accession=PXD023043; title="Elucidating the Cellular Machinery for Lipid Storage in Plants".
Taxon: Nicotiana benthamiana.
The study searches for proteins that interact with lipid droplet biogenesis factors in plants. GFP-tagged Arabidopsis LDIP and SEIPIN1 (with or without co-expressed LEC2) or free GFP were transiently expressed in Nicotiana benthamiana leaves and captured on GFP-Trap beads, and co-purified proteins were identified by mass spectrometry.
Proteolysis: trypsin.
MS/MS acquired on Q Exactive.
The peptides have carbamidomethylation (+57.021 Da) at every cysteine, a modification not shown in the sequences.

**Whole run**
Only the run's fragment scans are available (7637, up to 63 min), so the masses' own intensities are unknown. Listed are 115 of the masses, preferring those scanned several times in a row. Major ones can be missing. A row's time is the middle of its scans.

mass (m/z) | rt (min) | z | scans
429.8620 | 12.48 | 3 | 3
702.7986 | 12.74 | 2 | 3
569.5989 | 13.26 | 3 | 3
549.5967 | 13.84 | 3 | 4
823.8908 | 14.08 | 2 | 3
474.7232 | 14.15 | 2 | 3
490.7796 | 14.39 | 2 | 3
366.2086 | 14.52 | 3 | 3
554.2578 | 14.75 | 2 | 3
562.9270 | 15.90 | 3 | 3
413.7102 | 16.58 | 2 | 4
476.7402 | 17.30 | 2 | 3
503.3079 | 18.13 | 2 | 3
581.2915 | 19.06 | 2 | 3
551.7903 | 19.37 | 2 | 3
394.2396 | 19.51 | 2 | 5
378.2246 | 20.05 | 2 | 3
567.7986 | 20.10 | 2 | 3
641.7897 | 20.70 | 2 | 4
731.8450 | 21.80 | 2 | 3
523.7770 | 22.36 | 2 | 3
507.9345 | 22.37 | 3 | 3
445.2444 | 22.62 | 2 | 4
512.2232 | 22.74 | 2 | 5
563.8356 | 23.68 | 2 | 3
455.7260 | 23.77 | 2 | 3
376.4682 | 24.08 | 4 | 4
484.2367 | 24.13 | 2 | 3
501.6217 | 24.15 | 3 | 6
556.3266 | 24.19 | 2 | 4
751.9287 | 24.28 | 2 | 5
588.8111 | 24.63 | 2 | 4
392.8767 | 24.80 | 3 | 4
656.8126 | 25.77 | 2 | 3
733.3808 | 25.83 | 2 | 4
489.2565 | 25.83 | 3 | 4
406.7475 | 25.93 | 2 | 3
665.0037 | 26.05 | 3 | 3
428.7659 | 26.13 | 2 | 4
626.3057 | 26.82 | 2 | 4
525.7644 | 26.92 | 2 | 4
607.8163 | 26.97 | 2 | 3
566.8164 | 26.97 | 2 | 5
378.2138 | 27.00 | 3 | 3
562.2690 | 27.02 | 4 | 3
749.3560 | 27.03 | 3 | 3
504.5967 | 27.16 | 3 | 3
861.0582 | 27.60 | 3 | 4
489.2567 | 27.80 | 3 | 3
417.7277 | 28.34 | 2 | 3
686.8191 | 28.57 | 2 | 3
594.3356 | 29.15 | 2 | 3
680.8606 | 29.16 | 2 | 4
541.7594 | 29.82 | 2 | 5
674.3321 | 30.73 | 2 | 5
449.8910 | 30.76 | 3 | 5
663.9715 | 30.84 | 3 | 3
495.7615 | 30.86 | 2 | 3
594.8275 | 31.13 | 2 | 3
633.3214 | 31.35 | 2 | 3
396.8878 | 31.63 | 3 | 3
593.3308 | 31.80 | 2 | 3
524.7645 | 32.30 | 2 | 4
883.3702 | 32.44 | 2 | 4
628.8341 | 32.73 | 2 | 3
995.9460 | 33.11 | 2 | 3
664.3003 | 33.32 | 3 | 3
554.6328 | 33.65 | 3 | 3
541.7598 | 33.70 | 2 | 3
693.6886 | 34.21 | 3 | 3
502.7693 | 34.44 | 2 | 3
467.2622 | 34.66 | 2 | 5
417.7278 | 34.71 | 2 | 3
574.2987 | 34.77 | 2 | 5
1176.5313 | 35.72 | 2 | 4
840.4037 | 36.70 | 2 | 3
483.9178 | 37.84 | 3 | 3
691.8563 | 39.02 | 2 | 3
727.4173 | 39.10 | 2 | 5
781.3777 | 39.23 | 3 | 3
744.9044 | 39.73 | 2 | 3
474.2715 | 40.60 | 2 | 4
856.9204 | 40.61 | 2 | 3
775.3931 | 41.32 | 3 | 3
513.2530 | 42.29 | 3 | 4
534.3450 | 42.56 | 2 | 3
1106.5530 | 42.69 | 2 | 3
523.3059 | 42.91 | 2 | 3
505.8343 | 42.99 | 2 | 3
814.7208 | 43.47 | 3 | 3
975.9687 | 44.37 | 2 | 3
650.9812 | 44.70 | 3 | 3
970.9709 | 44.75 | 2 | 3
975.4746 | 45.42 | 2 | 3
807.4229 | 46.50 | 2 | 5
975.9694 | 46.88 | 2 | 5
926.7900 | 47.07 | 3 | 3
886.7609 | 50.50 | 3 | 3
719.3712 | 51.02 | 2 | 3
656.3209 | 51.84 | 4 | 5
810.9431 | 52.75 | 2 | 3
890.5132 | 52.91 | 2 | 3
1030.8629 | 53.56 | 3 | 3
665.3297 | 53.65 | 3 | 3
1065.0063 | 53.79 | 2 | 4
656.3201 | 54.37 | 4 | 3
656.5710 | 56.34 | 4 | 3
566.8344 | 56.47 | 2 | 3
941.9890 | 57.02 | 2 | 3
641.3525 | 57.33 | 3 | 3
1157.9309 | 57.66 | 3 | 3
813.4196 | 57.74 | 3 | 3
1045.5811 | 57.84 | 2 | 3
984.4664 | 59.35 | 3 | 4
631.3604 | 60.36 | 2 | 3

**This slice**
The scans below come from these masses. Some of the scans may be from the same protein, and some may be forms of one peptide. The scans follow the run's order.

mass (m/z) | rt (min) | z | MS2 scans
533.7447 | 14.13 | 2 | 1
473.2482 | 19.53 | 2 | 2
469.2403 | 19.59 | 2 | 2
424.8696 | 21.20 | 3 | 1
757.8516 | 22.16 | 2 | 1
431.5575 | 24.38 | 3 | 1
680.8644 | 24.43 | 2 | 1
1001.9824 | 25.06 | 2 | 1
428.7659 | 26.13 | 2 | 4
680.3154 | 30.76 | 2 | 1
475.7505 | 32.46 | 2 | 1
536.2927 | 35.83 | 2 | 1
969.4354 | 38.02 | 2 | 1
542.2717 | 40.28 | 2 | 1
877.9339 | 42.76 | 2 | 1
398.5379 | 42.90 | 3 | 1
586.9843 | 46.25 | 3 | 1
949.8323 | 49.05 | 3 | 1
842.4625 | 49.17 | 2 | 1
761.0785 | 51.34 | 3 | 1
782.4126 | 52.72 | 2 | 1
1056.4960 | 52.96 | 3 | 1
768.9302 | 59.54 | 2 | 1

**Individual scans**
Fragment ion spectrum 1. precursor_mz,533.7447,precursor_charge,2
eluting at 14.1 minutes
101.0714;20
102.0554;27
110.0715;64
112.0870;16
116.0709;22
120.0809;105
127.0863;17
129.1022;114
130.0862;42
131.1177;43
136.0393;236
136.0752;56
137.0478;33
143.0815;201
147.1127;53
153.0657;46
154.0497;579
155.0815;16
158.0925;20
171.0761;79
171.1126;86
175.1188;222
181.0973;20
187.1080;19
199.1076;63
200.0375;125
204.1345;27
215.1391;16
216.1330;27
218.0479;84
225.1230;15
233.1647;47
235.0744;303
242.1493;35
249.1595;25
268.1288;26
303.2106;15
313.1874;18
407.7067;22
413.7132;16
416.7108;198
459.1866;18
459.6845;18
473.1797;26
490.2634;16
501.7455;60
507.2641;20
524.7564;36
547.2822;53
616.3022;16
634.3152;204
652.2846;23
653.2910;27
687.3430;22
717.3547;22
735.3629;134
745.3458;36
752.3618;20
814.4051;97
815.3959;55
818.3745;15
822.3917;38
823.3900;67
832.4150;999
Match: SM[+15.9949]PTSGSLDR
Est. probability: 99%
Other candidates: none close
Peak identities: 112.0870: immonium R-NH3; 158.0925: y1-NH3; 171.0761: b2-CH4SO; 171.1126: int. PT-CO; 175.1188: y1; 181.0973: int. PT-H2O; 199.1076: int. PT; 235.0744: b2; 268.1288: b3-CH4SO; 407.7067: y8-H2O^2; 416.7108: y8^2; 490.2634: y4; 501.7455: precursor-CH4SO^2; 547.2822: y5; 616.3022: y6-H2O; 634.3152: y6; 717.3547: y7-H2O; 735.3629: y7; 814.4051: y8-H2O; 815.3959: y8-NH3; 832.4150: y8

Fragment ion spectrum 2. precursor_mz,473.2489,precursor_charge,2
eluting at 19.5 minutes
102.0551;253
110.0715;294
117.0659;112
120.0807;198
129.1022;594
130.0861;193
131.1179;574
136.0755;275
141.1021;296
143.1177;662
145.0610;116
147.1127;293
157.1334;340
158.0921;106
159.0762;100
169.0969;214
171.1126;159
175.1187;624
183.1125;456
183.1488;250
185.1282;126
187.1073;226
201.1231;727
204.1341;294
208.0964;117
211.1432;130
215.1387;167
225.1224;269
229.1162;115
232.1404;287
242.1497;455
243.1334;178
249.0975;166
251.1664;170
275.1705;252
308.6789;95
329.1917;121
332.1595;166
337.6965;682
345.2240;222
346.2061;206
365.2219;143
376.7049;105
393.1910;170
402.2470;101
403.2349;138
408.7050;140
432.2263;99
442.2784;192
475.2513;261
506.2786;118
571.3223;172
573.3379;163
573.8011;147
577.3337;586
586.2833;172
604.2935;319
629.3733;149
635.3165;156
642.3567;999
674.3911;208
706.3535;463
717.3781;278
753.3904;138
Match: not identified

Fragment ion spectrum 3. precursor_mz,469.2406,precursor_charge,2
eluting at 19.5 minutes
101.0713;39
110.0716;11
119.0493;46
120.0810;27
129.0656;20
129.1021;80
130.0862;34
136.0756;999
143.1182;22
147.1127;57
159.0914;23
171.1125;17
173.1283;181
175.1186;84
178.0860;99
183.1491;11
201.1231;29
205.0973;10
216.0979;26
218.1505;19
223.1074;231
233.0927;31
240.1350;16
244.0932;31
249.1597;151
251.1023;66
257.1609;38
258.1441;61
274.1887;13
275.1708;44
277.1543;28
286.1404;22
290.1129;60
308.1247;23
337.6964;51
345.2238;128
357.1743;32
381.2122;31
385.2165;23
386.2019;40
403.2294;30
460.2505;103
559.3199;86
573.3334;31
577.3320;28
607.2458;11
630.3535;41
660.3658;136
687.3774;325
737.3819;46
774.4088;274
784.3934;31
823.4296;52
Match: YSGAVDAVR
Est. probability: 99%
Other candidates: none close
Peak identities: 101.0713: int. GA-CO; 129.0656: int. GA; 136.0756: immonium Y; 143.1182: int. AV-CO; 171.1125: int. AV; 175.1186: y1; 216.0979: int. SGA; 223.1074: a2; 233.0927: b2-H2O; 251.1023: b2; 257.1609: y2-NH3; 274.1887: y2; 286.1404: int. AVD; 290.1129: b3-H2O; 308.1247: b3; 345.2238: y3; 357.1743: int. AVDA; 460.2505: y4; 559.3199: y5; 630.3535: y6; 687.3774: y7; 774.4088: y8

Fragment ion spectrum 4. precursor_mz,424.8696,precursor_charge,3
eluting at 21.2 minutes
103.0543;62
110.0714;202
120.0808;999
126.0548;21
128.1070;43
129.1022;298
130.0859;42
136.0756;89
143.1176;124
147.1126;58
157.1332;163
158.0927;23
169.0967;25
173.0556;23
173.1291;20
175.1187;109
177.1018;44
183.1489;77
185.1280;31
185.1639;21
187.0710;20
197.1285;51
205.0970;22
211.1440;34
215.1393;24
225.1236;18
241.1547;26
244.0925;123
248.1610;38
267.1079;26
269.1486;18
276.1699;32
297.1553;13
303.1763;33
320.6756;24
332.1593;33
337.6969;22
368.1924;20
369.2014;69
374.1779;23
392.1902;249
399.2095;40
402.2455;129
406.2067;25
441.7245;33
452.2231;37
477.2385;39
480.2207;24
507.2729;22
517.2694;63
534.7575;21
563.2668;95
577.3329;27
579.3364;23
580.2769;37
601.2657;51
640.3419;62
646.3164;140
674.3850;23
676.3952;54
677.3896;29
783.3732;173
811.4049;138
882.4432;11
Match: FGDAVHEDVGAR
Est. probability: 99%
Other candidates: none close
Peak identities: 110.0714: immonium H; 120.0808: immonium F; 158.0927: y1-NH3; 173.0556: int. GD; 175.1187: y1; 177.1018: a2; 187.0710: int. DA; 205.0970: b2; 244.0925: int. GDA; 267.1079: int. HE; 303.1763: y3; 392.1902: y7^2; 402.2455: y4; 441.7245: y8^2; 477.2385: y9^2; 517.2694: y5; 534.7575: y10^2; 563.2668: y11^2; 646.3164: y6; 783.3732: y7; 882.4432: y8

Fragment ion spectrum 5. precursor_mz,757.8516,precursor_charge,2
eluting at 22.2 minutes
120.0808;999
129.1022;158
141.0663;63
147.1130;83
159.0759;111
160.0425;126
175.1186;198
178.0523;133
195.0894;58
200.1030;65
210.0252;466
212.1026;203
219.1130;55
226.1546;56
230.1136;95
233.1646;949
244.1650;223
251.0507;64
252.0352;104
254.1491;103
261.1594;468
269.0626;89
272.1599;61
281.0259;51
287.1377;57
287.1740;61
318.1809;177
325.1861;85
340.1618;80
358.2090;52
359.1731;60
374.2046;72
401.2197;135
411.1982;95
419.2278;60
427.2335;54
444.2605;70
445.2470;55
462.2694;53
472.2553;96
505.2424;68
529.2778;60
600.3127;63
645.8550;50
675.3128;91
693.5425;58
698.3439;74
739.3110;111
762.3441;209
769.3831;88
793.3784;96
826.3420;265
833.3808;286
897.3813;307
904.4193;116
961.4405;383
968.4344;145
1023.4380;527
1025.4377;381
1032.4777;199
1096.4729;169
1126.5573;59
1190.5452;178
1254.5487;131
Match: FLGTAGAASSM[+15.9949]M[+15.9949]NPK
Est. probability: 99%
Other candidates: none close
Peak identities: 120.0808: immonium F; 129.1022: y1-H2O; 141.0663: int. GT-H2O; 147.1130: y1; 159.0759: int. GT; 200.1030: int. AGA; 212.1026: int. NP; 226.1546: y2-H2O; 230.1136: int. GTA; 233.1646: a2; 244.1650: y2; 254.1491: int. LGT-H2O; 261.1594: b2; 272.1599: int. LGT; 318.1809: b3; 358.2090: y3; 401.2197: b4-H2O; 419.2278: b4; 472.2553: b5-H2O; 505.2424: y4; 529.2778: b6-H2O; 600.3127: b7-H2O; 675.3128: y14-H2O^2; 739.3110: y6; 762.3441: y7-CH4SO; 826.3420: y7; 833.3808: y8-CH4SO; 897.3813: y8; 904.4193: y9-CH4SO; 961.4405: y10-CH4SO; 1025.4377: y10; 1032.4777: y11-CH4SO; 1096.4729: y11; 1190.5452: y13-CH4SO; 1254.5487: y13

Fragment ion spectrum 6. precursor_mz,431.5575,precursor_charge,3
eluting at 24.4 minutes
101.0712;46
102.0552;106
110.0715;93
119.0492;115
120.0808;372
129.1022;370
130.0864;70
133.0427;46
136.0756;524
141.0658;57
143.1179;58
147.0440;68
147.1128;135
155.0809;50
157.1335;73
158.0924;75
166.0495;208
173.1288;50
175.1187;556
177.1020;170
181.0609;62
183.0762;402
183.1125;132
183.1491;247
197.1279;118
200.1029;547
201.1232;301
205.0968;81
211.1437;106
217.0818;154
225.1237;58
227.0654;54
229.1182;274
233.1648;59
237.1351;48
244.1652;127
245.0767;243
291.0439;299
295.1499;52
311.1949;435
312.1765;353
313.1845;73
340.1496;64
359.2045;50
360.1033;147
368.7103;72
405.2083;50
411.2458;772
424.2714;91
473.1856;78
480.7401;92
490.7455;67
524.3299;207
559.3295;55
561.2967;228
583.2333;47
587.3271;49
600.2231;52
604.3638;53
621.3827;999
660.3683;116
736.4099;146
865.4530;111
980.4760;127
Match: AQLDEDPIVHR
Est. probability: 99%
Other candidates: none close
Peak identities: 101.0712: immonium Q; 102.0552: immonium E; 110.0715: immonium H; 158.0924: y1-NH3; 175.1187: y1; 183.0762: b2-NH3; 183.1491: int. PI-CO; 200.1029: b2; 201.1232: int. LD-CO; 211.1437: int. PI; 217.0818: int. DE-CO; 227.0654: int. DE-H2O; 229.1182: int. LD; 237.1351: int. VH; 245.0767: int. DE; 295.1499: y2-NH3; 311.1949: y5^2; 312.1765: y2; 313.1845: b3; 360.1033: int. DED; 368.7103: y6^2; 411.2458: y3; 473.1856: int. LDED; 490.7455: y8^2; 524.3299: y4; 621.3827: y5; 736.4099: y6; 865.4530: y7; 980.4760: y8

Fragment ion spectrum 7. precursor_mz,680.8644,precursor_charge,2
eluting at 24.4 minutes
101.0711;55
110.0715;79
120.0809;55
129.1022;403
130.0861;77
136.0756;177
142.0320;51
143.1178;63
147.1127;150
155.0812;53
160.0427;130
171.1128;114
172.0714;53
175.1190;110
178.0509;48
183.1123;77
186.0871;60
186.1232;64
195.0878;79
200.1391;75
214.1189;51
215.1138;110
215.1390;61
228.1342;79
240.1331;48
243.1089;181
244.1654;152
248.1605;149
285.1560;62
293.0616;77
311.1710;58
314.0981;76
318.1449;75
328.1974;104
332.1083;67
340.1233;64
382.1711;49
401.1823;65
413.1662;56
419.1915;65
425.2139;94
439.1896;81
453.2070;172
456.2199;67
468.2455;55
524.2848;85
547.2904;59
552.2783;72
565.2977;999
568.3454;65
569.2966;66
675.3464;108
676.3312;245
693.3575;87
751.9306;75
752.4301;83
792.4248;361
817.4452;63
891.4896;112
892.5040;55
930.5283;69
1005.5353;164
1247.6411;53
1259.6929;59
Match: LGGGANVVQPGYTK
Est. probability: 99%
Other candidates: none close
Peak identities: 101.0711: immonium Q; 129.1022: y1-H2O; 130.0861: y1-NH3; 136.0756: immonium Y; 143.1178: a2; 147.1127: y1; 155.0812: int. PG; 171.1128: b2; 172.0714: int. GGG; 186.0871: int. AN; 186.1232: int. NV-CO; 200.1391: a3; 214.1189: int. NV; 228.1342: b3; 243.1089: int. GAN; 248.1605: y2; 285.1560: b4; 318.1449: int. PGY; 419.1915: int. PGYT; 453.2070: b6-NH3; 468.2455: y4; 547.2904: y5-H2O; 552.2783: b7-NH3; 565.2977: y5; 675.3464: y6-H2O; 676.3312: y6-NH3; 693.3575: y6; 792.4248: y7; 891.4896: y8; 1005.5353: y9; 1247.6411: y13

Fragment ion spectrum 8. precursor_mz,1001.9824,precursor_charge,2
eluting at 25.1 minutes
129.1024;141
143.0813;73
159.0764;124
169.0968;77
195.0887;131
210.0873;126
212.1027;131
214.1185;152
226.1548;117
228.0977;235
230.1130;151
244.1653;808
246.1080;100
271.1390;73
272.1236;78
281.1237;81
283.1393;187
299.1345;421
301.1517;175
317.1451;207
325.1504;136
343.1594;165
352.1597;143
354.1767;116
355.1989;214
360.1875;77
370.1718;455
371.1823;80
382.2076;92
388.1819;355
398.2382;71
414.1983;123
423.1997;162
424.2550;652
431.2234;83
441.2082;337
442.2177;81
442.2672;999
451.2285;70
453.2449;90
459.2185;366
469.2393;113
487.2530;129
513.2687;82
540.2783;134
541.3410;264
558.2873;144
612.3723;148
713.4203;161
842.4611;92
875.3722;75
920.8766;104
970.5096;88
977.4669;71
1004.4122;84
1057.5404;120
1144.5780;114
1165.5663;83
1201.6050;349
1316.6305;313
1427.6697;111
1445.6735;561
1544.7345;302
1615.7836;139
Match: ASSAAAVEDGSSQETAVPTPK
Est. probability: 99%
Other candidates: none close
Peak identities: 129.1024: y1-H2O; 143.0813: int. AA; 159.0764: b2; 212.1027: int. SAA-H2O; 214.1185: int. AAA; 226.1548: y2-H2O; 228.0977: b3-H2O; 230.1130: int. SAA; 244.1653: y2; 246.1080: b3; 299.1345: b4-H2O; 301.1517: int. SAAA; 317.1451: b4; 360.1875: a5; 370.1718: b5-H2O; 388.1819: b5; 424.2550: y4-H2O; 431.2234: a6; 441.2082: b6-H2O; 442.2672: y4; 459.2185: b6; 540.2783: b7-H2O; 558.2873: b7; 612.3723: y6; 713.4203: y7; 842.4611: y8; 970.5096: y9; 1057.5404: y10; 1144.5780: y11; 1201.6050: y12; 1316.6305: y13; 1427.6697: y14-H2O; 1445.6735: y14; 1544.7345: y15; 1615.7836: y16

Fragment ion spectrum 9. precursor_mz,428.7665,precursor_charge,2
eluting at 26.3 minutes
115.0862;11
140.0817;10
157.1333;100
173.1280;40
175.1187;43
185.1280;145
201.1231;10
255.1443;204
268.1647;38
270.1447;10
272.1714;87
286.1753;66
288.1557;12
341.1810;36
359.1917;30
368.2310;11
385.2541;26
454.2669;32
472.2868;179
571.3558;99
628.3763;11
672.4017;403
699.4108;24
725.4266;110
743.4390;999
Match: no peptide assigned

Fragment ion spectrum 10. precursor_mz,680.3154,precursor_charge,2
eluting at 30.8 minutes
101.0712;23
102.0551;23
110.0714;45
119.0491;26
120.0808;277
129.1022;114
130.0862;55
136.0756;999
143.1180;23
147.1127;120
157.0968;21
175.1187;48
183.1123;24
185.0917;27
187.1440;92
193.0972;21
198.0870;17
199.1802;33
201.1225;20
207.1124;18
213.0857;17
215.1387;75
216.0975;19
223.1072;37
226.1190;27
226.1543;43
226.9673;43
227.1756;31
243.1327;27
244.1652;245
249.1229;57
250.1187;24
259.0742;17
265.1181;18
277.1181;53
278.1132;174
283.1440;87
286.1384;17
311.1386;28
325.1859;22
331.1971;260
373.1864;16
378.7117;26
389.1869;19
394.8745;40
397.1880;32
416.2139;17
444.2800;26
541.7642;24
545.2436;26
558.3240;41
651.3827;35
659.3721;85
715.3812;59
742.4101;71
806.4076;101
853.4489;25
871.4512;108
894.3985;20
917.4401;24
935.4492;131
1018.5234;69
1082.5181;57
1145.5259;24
Match: not identified

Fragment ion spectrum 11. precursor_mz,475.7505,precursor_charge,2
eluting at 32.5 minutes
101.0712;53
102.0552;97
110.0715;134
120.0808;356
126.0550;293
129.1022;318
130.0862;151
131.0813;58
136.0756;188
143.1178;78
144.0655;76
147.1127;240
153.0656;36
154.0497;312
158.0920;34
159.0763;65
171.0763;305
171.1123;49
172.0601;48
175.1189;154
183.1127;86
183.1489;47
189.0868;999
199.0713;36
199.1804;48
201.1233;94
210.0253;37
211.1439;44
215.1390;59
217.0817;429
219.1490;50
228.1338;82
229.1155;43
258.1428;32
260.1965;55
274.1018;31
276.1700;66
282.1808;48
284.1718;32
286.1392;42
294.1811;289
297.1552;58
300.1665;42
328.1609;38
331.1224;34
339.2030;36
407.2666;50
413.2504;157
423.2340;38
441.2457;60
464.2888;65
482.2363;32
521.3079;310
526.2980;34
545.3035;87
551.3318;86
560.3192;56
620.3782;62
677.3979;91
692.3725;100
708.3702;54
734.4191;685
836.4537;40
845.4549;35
Match: SEGGVGGLFK
Est. probability: 99%
Other candidates: none close
Peak identities: 102.0552: immonium E; 120.0808: immonium F; 129.1022: y1-H2O; 130.0862: y1-NH3; 143.1178: int. GL-CO; 147.1127: y1; 171.1123: int. GL; 189.0868: a2; 199.0713: b2-H2O; 217.0817: b2; 228.1338: int. GGL; 274.1018: b3; 276.1700: y2-H2O; 294.1811: y2; 331.1224: b4; 339.2030: y7^2; 407.2666: y3; 423.2340: y9-H2O^2; 464.2888: y4; 521.3079: y5; 620.3782: y6; 677.3979: y7; 734.4191: y8; 845.4549: y9-H2O

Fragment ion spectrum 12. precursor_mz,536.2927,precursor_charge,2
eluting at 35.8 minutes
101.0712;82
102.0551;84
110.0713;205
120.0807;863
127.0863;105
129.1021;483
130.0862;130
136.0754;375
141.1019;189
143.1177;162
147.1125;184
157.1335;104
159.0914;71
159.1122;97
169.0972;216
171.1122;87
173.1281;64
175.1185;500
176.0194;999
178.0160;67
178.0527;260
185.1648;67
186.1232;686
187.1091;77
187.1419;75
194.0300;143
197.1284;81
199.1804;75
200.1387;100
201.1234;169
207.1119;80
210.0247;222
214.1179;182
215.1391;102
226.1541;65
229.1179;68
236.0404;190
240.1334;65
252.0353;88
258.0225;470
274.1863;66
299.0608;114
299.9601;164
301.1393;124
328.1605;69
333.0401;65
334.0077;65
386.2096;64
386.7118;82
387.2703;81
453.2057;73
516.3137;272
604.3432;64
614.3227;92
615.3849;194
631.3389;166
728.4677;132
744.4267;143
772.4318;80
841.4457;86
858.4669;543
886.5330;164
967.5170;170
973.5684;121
Match: NVNLDEIVR
Est. probability: 99%
Other candidates: none close
Peak identities: 102.0551: immonium E; 175.1185: y1; 186.1232: a2; 214.1179: b2; 274.1863: y2; 328.1605: b3; 387.2703: y3; 516.3137: y4; 631.3389: y5; 744.4267: y6; 841.4457: y7-NH3; 858.4669: y7

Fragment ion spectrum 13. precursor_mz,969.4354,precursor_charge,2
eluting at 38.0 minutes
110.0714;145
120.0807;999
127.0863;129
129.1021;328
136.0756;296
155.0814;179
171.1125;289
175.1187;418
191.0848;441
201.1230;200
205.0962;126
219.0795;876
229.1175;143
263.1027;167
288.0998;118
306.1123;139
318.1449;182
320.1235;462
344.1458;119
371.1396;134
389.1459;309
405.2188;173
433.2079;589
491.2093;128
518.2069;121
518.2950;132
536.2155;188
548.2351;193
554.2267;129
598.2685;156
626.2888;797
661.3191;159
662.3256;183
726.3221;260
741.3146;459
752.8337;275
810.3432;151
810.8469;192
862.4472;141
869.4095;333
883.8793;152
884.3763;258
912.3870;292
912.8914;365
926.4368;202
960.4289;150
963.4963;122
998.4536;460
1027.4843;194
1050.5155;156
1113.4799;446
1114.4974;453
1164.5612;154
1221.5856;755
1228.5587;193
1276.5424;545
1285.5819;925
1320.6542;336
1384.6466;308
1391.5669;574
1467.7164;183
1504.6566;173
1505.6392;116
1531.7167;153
Match: M[+15.9949]ASTFVGNSTSIQEM[+15.9949]FR
Est. probability: 90%
Other candidates: none close
Peak identities: 120.0807: immonium F; 155.0814: b2-CH4SO; 175.1187: y1; 191.0848: a2; 219.0795: b2; 288.0998: b3-H2O; 306.1123: b3; 389.1459: b4-H2O; 536.2155: b5-H2O; 554.2267: b5; 598.2685: y4; 662.3256: y5-CH4SO; 726.3221: y5; 926.4368: y7; 960.4289: precursor-H2O^2; 1027.4843: y8; 1050.5155: y9-CH4SO; 1164.5612: y10-CH4SO; 1221.5856: y11-CH4SO; 1228.5587: y10; 1285.5819: y11; 1320.6542: y12-CH4SO; 1384.6466: y12; 1467.7164: y13-CH4SO; 1531.7167: y13
Another precursor seems to contribute: IGFDLDYDEKDSSYNR, 2+, precursor 968.93. Ions: 171.1125: b2; 433.2079: b4; 626.2888: y5; 661.3191: b6; 741.3146: y6; 869.4095: y7; 998.4536: y8; 1113.4799: y9; 1276.5424: y10; 1391.5669: y11; 1504.6566: y12

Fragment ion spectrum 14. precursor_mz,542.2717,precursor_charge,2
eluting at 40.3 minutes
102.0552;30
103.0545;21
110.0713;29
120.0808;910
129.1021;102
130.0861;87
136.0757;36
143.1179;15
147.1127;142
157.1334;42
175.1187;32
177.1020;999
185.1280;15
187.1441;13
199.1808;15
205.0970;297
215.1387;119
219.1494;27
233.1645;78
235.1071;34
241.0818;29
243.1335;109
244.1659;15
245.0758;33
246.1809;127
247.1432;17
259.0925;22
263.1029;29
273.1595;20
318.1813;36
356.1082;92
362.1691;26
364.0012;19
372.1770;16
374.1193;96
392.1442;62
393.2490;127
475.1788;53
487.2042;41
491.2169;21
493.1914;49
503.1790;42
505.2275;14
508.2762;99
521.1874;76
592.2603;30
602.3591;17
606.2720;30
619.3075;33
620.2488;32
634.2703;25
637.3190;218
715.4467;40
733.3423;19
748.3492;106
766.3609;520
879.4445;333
Match: GFIEEDFVK
Est. probability: 99%
Other candidates: none close
Peak identities: 102.0552: immonium E; 120.0808: immonium F; 129.1021: y1-H2O; 130.0861: y1-NH3; 147.1127: y1; 177.1020: a2; 205.0970: b2; 215.1387: int. IE-CO; 219.1494: int. FV-CO; 235.1071: int. DF-CO; 241.0818: int. EE-H2O; 243.1335: int. IE; 245.0758: int. ED; 246.1809: y2; 247.1432: int. FV; 259.0925: int. EE; 263.1029: int. DF; 318.1813: b3; 356.1082: int. EED-H2O; 362.1691: int. DFV; 372.1770: int. IEE; 374.1193: int. EED; 392.1442: int. EDF; 393.2490: y3; 487.2042: int. IEED; 491.2169: int. EDFV; 508.2762: y4; 521.1874: int. EEDF; 619.3075: y5-H2O; 637.3190: y5; 748.3492: y6-H2O; 766.3609: y6; 879.4445: y7

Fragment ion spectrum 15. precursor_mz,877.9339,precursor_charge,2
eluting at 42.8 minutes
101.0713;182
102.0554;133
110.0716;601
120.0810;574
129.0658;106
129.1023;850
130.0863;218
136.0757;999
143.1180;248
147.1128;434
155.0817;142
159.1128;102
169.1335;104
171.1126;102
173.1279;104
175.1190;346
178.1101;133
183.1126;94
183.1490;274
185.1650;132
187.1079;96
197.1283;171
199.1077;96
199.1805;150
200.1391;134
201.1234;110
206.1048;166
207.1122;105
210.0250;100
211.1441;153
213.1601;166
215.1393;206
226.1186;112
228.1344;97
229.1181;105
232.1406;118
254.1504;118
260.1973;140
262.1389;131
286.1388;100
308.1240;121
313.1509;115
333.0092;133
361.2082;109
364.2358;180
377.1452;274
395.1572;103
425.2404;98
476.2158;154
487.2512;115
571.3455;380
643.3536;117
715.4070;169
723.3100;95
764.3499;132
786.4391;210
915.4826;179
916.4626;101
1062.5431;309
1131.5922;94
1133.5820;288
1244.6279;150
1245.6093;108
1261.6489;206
Match: SGYSVQAFEAGSPLVDK
Est. probability: 99%
Other candidates: none close
Peak identities: 101.0713: immonium Q; 102.0554: immonium E; 120.0810: immonium F; 129.0658: int. AG; 129.1023: y1-H2O; 130.0863: y1-NH3; 136.0757: immonium Y; 147.1128: y1; 159.1128: int. SV-CO; 183.1490: int. PL-CO; 185.1650: int. LV-CO; 187.1079: int. SV; 200.1391: int. VQ-CO; 211.1441: int. PL; 213.1601: int. LV; 228.1344: int. VQ; 262.1389: y2; 308.1240: b3; 313.1509: int. AGSP; 361.2082: y3; 377.1452: b4-H2O; 395.1572: b4; 425.2404: int. PLVD; 476.2158: b5-H2O; 571.3455: y5; 715.4070: y7; 786.4391: y8; 915.4826: y9; 1062.5431: y10; 1133.5820: y11; 1244.6279: y12-NH3; 1261.6489: y12

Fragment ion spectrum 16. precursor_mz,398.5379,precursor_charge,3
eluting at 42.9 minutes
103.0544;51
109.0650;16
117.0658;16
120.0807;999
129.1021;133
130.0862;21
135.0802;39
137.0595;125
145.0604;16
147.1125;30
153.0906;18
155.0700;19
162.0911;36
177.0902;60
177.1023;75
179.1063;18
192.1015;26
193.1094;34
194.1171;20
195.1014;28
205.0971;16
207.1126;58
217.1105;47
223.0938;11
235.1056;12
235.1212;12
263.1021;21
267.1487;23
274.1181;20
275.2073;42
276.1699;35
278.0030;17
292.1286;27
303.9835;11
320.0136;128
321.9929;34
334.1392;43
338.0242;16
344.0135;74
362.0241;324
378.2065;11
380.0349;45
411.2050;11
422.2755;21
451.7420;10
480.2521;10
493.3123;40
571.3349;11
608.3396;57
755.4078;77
Match: FSGFFDAFKK
Est. probability: 99%
Other candidates: none close
Peak identities: 117.0658: int. SG-CO; 120.0807: immonium F; 129.1021: y1-H2O; 130.0862: y1-NH3; 145.0604: int. SG; 147.1125: y1; 177.1023: int. GF-CO; 205.0971: int. GF; 207.1126: a2; 235.1056: b2; 263.1021: int. FD; 274.1181: b3-H2O; 275.2073: y2; 276.1699: int. FK; 292.1286: b3; 334.1392: int. FDA; 378.2065: y6^2; 422.2755: y3; 451.7420: y7^2; 480.2521: y8^2; 493.3123: y4; 608.3396: y5; 755.4078: y6

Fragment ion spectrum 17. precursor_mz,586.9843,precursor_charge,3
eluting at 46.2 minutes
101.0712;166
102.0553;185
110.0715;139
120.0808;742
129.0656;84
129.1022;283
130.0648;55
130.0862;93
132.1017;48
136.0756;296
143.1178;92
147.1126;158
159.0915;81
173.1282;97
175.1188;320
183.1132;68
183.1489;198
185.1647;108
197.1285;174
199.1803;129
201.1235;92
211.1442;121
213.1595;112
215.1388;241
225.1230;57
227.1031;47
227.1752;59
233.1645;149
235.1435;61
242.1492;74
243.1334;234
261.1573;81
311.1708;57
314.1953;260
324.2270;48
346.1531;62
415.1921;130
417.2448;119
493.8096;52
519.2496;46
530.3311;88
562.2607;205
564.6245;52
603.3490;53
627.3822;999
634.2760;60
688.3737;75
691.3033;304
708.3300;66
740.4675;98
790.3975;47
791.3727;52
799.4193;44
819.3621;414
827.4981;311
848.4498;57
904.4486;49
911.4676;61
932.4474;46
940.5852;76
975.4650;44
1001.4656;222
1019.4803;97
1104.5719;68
Match: REEFEQISIPILER
Est. probability: 99%
Other candidates: none close
Peak identities: 101.0712: immonium Q; 102.0553: immonium E; 120.0808: immonium F; 173.1282: int. IS-CO; 175.1188: y1; 183.1132: int. IS-H2O; 183.1489: int. IP-CO; 199.1803: int. IL-CO; 201.1235: int. IS; 211.1442: int. IP; 215.1388: int. LE-CO; 225.1230: int. LE-H2O; 227.1752: int. IL; 242.1492: int. QI; 243.1334: int. LE; 314.1953: y5^2; 324.2270: int. IPI; 346.1531: b5^2; 415.1921: b3; 417.2448: y3; 530.3311: y4; 562.2607: b4; 627.3822: y5; 691.3033: b5; 740.4675: y6; 791.3727: a6; 819.3621: b6; 827.4981: y7; 904.4486: a7; 932.4474: b7; 940.5852: y8; 1001.4656: b8-H2O; 1019.4803: b8

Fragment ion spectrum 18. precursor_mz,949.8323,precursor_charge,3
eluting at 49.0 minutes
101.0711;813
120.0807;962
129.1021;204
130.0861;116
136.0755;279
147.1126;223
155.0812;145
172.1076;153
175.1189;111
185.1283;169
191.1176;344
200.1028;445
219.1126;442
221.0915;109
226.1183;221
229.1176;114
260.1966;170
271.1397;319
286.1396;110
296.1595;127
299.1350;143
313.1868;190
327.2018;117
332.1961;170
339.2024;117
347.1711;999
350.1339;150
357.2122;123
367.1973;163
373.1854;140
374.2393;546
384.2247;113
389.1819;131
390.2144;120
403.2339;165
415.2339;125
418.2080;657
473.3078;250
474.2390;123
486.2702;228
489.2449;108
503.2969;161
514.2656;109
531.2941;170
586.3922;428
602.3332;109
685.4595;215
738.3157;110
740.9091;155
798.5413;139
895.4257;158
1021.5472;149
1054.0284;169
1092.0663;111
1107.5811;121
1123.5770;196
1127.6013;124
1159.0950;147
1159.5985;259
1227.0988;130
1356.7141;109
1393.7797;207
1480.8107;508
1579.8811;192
Match: FAQALAGM[+15.9949]GYELVSGGTENHLVLVNLK
Est. probability: 85%
Other candidates: FAQALSGMGYELVSGGTENHLVLVNLK, 15%
The fragments do not clearly separate these candidates.
Peak identities (top candidate): 101.0711: immonium Q; 120.0807: immonium F; 129.1021: y1-H2O; 130.0861: y1-NH3; 136.0755: immonium Y; 147.1126: y1; 172.1076: int. AQ-CO; 185.1283: int. AL; 191.1176: a2; 200.1028: int. AQ; 219.1126: b2; 221.0915: int. GY; 260.1966: y2; 271.1397: int. AQA; 313.1868: int. QAL; 327.2018: int. LVN; 347.1711: b3; 350.1339: int. GYE; 357.2122: y3-NH3; 374.2393: y3; 384.2247: int. AQAL; 389.1819: int. LAGM[+15.9949]; 390.2144: a4; 418.2080: b4; 473.3078: y4; 503.2969: a5; 514.2656: b5-NH3; 531.2941: b5; 586.3922: y5; 602.3332: b6; 685.4595: y6; 740.9091: y14^2; 798.5413: y7; 1021.5472: y19^2; 1123.5770: y21^2; 1159.0950: y22^2; 1159.5985: y22^2 isotope; 1393.7797: y13; 1480.8107: y14; 1579.8811: y15

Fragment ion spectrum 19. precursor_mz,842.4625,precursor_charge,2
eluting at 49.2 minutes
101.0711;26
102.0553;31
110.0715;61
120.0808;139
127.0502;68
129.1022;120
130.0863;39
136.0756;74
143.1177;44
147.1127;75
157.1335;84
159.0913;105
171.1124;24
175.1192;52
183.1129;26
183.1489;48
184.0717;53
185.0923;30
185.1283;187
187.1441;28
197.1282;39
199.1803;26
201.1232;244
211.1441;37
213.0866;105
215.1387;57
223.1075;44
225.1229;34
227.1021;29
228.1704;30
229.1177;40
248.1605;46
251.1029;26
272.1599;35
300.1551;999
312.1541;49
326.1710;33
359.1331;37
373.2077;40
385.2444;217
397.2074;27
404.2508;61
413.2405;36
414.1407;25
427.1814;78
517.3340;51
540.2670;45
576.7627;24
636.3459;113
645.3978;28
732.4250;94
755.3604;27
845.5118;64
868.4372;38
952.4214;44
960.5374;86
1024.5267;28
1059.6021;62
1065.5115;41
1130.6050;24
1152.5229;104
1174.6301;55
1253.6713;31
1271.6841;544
Match: IADIPDVDLSQLGVTK
Est. probability: 99%
Other candidates: none close
Peak identities: 101.0711: immonium Q; 129.1022: y1-H2O; 130.0863: y1-NH3; 143.1177: int. LG-CO; 147.1127: y1; 157.1335: a2; 171.1124: int. LG; 183.1129: int. LS-H2O; 183.1489: int. IP-CO; 185.0923: int. PD-CO; 185.1283: b2; 201.1232: int. LS; 211.1441: int. IP; 213.0866: int. PD; 229.1177: int. DI; 248.1605: y2; 272.1599: a3; 300.1551: b3; 312.1541: int. PDV; 326.1710: int. DIP; 385.2444: a4; 397.2074: int. ADIP; 404.2508: y4; 413.2405: b4; 427.1814: int. PDVD; 517.3340: y5; 540.2670: int. PDVDL; 636.3459: y12^2; 645.3978: y6; 732.4250: y7; 845.5118: y8; 960.5374: y9; 1059.6021: y10; 1174.6301: y11; 1253.6713: y12-H2O; 1271.6841: y12

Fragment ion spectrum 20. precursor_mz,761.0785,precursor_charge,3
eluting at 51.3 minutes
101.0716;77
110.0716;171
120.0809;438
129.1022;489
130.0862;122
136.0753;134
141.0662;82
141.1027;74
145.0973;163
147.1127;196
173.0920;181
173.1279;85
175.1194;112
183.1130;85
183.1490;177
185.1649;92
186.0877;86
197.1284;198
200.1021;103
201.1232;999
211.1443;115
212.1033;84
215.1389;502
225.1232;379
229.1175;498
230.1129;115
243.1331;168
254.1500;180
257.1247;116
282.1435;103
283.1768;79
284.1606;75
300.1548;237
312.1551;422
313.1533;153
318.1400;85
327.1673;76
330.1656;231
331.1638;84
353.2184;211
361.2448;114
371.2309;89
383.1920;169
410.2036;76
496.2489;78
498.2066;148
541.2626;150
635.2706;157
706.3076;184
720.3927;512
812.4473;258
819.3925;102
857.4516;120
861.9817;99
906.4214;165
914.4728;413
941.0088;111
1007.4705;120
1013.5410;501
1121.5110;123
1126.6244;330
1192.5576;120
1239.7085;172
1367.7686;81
Match: DLTAGTVGGAAQLIVGHPFDTIK
Est. probability: 99%
Other candidates: none close
Peak identities: 101.0716: immonium Q; 110.0716: immonium H; 120.0809: immonium F; 129.1022: y1-H2O; 130.0862: y1-NH3; 145.0973: int. TA-CO; 147.1127: y1; 173.0920: int. TA; 186.0877: int. GGA; 197.1284: int. LT-H2O; 200.1021: int. AQ; 201.1232: a2; 212.1033: int. TAG-H2O; 215.1389: int. LT; 229.1175: b2; 230.1129: int. TAG; 257.1247: int. GGAA; 312.1551: b3-H2O; 330.1656: b3; 331.1638: int. TAGT; 361.2448: y3; 383.1920: b4-H2O; 541.2626: b6-H2O; 720.3927: y6; 812.4473: y16^2; 857.4516: y7; 861.9817: y17^2; 941.0088: y19^2; 1013.5410: y9; 1126.6244: y10; 1239.7085: y11

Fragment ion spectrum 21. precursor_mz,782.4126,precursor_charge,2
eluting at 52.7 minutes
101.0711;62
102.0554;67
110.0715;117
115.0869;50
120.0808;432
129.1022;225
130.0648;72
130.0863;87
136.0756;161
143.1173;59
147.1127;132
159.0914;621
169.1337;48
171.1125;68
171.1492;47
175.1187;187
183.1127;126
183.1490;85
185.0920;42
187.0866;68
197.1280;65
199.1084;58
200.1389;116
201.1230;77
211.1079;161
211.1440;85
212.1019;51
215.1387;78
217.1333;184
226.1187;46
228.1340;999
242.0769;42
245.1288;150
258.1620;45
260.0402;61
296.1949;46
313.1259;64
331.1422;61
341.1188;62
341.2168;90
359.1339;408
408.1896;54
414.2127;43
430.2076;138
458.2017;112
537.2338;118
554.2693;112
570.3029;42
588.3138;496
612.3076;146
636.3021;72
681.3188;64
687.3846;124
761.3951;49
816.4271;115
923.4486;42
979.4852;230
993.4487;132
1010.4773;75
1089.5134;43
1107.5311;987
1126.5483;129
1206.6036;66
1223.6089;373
Match: LNLPFYEVPTGWK
Est. probability: 99%
Other candidates: none close
Peak identities: 102.0554: immonium E; 120.0808: immonium F; 129.1022: y1-H2O; 130.0863: y1-NH3; 136.0756: immonium Y; 147.1127: y1; 159.0914: immonium W; 169.1337: int. VP-CO; 171.1125: int. PT-CO; 183.1490: int. LP-CO; 197.1280: int. VP; 199.1084: int. PT; 200.1389: a2; 211.1079: b2-NH3; 211.1440: int. LP; 217.1333: int. PF-CO; 228.1340: b2; 245.1288: int. PF; 341.2168: b3; 408.1896: int. PFY; 537.2338: int. PFYE; 570.3029: y5-H2O; 588.3138: y5; 612.3076: y10^2; 636.3021: int. PFYEV; 687.3846: y6; 816.4271: y7; 979.4852: y8; 1126.5483: y9; 1223.6089: y10

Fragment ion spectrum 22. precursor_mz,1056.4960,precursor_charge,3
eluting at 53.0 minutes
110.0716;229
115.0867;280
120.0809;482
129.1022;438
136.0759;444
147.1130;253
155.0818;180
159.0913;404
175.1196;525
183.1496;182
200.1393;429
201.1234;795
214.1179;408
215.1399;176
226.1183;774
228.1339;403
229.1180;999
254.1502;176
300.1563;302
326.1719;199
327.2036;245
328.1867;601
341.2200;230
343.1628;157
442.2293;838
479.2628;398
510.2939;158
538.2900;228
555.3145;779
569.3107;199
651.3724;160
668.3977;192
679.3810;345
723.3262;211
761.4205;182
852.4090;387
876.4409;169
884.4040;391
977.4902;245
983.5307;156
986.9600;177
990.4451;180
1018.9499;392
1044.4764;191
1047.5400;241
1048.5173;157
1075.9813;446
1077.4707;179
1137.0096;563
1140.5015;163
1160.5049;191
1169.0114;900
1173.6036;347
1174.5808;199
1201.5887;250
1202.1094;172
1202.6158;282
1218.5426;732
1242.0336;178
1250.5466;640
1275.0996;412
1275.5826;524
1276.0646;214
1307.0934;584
Match: DLVNILYGENGPDFGAASDGDGDRNM[+15.9949]ILGR
Est. probability: 90%
Other candidates: none close
Peak identities: 120.0809: immonium F; 136.0759: immonium Y; 155.0818: int. GP; 175.1196: y1; 200.1393: int. NI-CO; 201.1234: a2; 214.1179: int. VN; 228.1339: int. NI; 229.1180: b2; 327.2036: int. LVN; 328.1867: b3; 341.2200: int. NIL; 442.2293: b4; 538.2900: b5-NH3; 555.3145: b5; 651.3724: b6-NH3; 668.3977: b6; 852.4090: y17-CH4SO^2; 884.4040: y17^2; 986.9600: y20-CH4SO^2; 990.4451: y19^2; 1018.9499: y20^2; 1047.5400: y9; 1075.9813: y21^2; 1137.0096: y23-CH4SO^2; 1140.5015: y22^2; 1160.5049: y23-NH3^2; 1169.0114: y23^2; 1218.5426: y24-CH4SO^2; 1242.0336: y24-NH3^2; 1250.5466: y24^2; 1307.0934: y25^2

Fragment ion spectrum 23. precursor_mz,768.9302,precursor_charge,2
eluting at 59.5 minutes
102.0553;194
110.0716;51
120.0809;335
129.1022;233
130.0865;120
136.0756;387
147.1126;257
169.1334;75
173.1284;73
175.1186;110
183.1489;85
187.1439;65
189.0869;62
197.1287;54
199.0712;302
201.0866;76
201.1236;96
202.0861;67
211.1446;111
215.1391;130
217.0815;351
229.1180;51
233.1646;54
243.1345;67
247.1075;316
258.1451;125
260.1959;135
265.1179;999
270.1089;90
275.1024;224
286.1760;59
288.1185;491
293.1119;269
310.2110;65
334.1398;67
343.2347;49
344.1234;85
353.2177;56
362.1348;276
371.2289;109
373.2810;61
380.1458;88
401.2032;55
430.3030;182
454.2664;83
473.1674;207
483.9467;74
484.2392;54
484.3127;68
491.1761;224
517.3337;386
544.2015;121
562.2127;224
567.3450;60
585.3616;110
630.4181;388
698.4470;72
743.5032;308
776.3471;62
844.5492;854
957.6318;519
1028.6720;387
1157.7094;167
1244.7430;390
Match: EYSEALTLLSGLIK
Est. probability: 99%
Other candidates: none close
Peak identities: 102.0553: a1; 129.1022: y1-H2O; 130.0865: y1-NH3; 136.0756: immonium Y; 147.1126: y1; 173.1284: int. LS-CO; 187.1439: int. LT-CO; 189.0869: int. SE-CO; 197.1287: int. LT-H2O; 199.0712: int. SE-H2O; 201.0866: int. EA; 201.1236: int. LS; 215.1391: int. LT; 217.0815: int. SE; 258.1451: int. LSG; 260.1959: y2; 265.1179: a2; 270.1089: int. SEA-H2O; 275.1024: b2-H2O; 286.1760: int. ALT; 288.1185: int. SEA; 293.1119: b2; 362.1348: b3-H2O; 371.2289: int. LLSG; 373.2810: y3; 380.1458: b3; 401.2032: int. SEAL; 430.3030: y4; 491.1761: b4-H2O; 517.3337: y5; 562.2127: b5-H2O; 630.4181: y6; 743.5032: y7; 776.3471: b7-H2O; 844.5492: y8; 957.6318: y9; 1028.6720: y10; 1157.7094: y11; 1244.7430: y12

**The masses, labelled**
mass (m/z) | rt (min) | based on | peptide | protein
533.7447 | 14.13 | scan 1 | SM[+15.9949]PTSGSLDR | phosphoglucomutase (alpha-D-glucose-1,6-bisphosphate-dependent) (A0A1U7X081)
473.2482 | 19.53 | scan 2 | unlabelled | -
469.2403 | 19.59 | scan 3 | YSGAVDAVR | Mitochondrial carnitine/acylcarnitine carrier-like protein (A0A1U7VAA3)
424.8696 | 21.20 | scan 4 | FGDAVHEDVGAR | Eukaryotic translation initiation factor 3 subunit G (A0A1S4DG37)
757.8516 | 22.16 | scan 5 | FLGTAGAASSM[+15.9949]M[+15.9949]NPK | Heat shock 70 kDa protein 15-like (A0A1S3Z8Y2)
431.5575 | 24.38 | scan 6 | AQLDEDPIVHR | 26S proteasome non-ATPase regulatory subunit 11 homolog (A0A1U7WRL9)
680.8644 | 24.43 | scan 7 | LGGGANVVQPGYTK | Aquaporin PIP1 2b (A0A0A8WHB3)
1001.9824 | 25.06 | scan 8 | ASSAAAVEDGSSQETAVPTPK | a variant or close relative of ACT domain-containing protein ACR (A0A1U7VCY6)
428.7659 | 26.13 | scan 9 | unlabelled | -
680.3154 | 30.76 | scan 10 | unlabelled | -
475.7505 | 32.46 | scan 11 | SEGGVGGLFK | Mitochondrial carnitine/acylcarnitine carrier-like protein (A0A1U7VAA3)
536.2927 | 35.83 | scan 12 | NVNLDEIVR | Serine/threonine-protein kinase STN8, chloroplastic (A0A1S4BVJ6)
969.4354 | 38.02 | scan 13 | M[+15.9949]ASTFVGNSTSIQEM[+15.9949]FR | Tubulin beta chain (A0A1U7UXV3)
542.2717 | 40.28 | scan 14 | GFIEEDFVK | Serine hydroxymethyltransferase (A0A1U7YG19)
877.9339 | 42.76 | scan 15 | SGYSVQAFEAGSPLVDK | Uncharacterized protein LOC104223642 isoform X1 (A0A1U7WFJ3)
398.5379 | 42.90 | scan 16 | FSGFFDAFKK | Mitochondrial carnitine/acylcarnitine carrier-like protein (A0A1U7VAA3)
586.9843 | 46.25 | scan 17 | REEFEQISIPILER | Heat shock 70 kDa protein 15-like (A0A1S3Z8Y2)
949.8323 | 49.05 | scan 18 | FAQALAGM[+15.9949]GYELVSGGTENHLVLVNLK | Serine hydroxymethyltransferase (A0A1U7YG19)
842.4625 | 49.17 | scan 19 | IADIPDVDLSQLGVTK | phosphoglucomutase (alpha-D-glucose-1,6-bisphosphate-dependent) (A0A1U7X081)
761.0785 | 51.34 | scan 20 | DLTAGTVGGAAQLIVGHPFDTIK | Mitochondrial carnitine/acylcarnitine carrier-like protein (A0A1U7VAA3)
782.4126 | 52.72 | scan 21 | LNLPFYEVPTGWK | phosphoglucomutase (alpha-D-glucose-1,6-bisphosphate-dependent) (A0A1U7X081)
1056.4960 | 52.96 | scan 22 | DLVNILYGENGPDFGAASDGDGDRNM[+15.9949]ILGR | phosphoglucomutase (alpha-D-glucose-1,6-bisphosphate-dependent) (A0A1U7X081)
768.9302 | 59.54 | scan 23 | EYSEALTLLSGLIK | 26S proteasome non-ATPase regulatory subunit 11 homolog (A0A1U7WRL9)

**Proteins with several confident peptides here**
- Scans 1, 19, 21 and 22: 4 peptides of phosphoglucomutase (alpha-D-glucose-1,6-bisphosphate-dependent) (LOC104232687, A0A1U7X081, Nicotiana sylvestris). These scans cover residues 230-245, 335-364, 398-407 and 412-424 of its 634 residues.
- Scans 3, 11, 16 and 20: 4 peptides of Mitochondrial carnitine/acylcarnitine carrier-like protein (LOC104211417, A0A1U7VAA3, Nicotiana sylvestris). These scans cover residues 7-29, 46-54, 163-172 and 248-257 of its 297 residues.
- Scans 5 and 17: 2 peptides of Heat shock 70 kDa protein 15-like (LOC107784103, A0A1S3Z8Y2, Nicotiana tabacum). These scans cover residues 47-61 and 300-313 of its 854 residues.
- Scans 6 and 23: 2 peptides of 26S proteasome non-ATPase regulatory subunit 11 homolog (LOC104229073, A0A1U7WRL9, Nicotiana sylvestris). These scans cover residues 142-155 and 311-321 of its 423 residues.
- Scans 14 and 18: 2 peptides of Serine hydroxymethyltransferase (LOC104246713, A0A1U7YG19, Nicotiana sylvestris). These scans cover residues 367-393 and 441-449 of its 518 residues.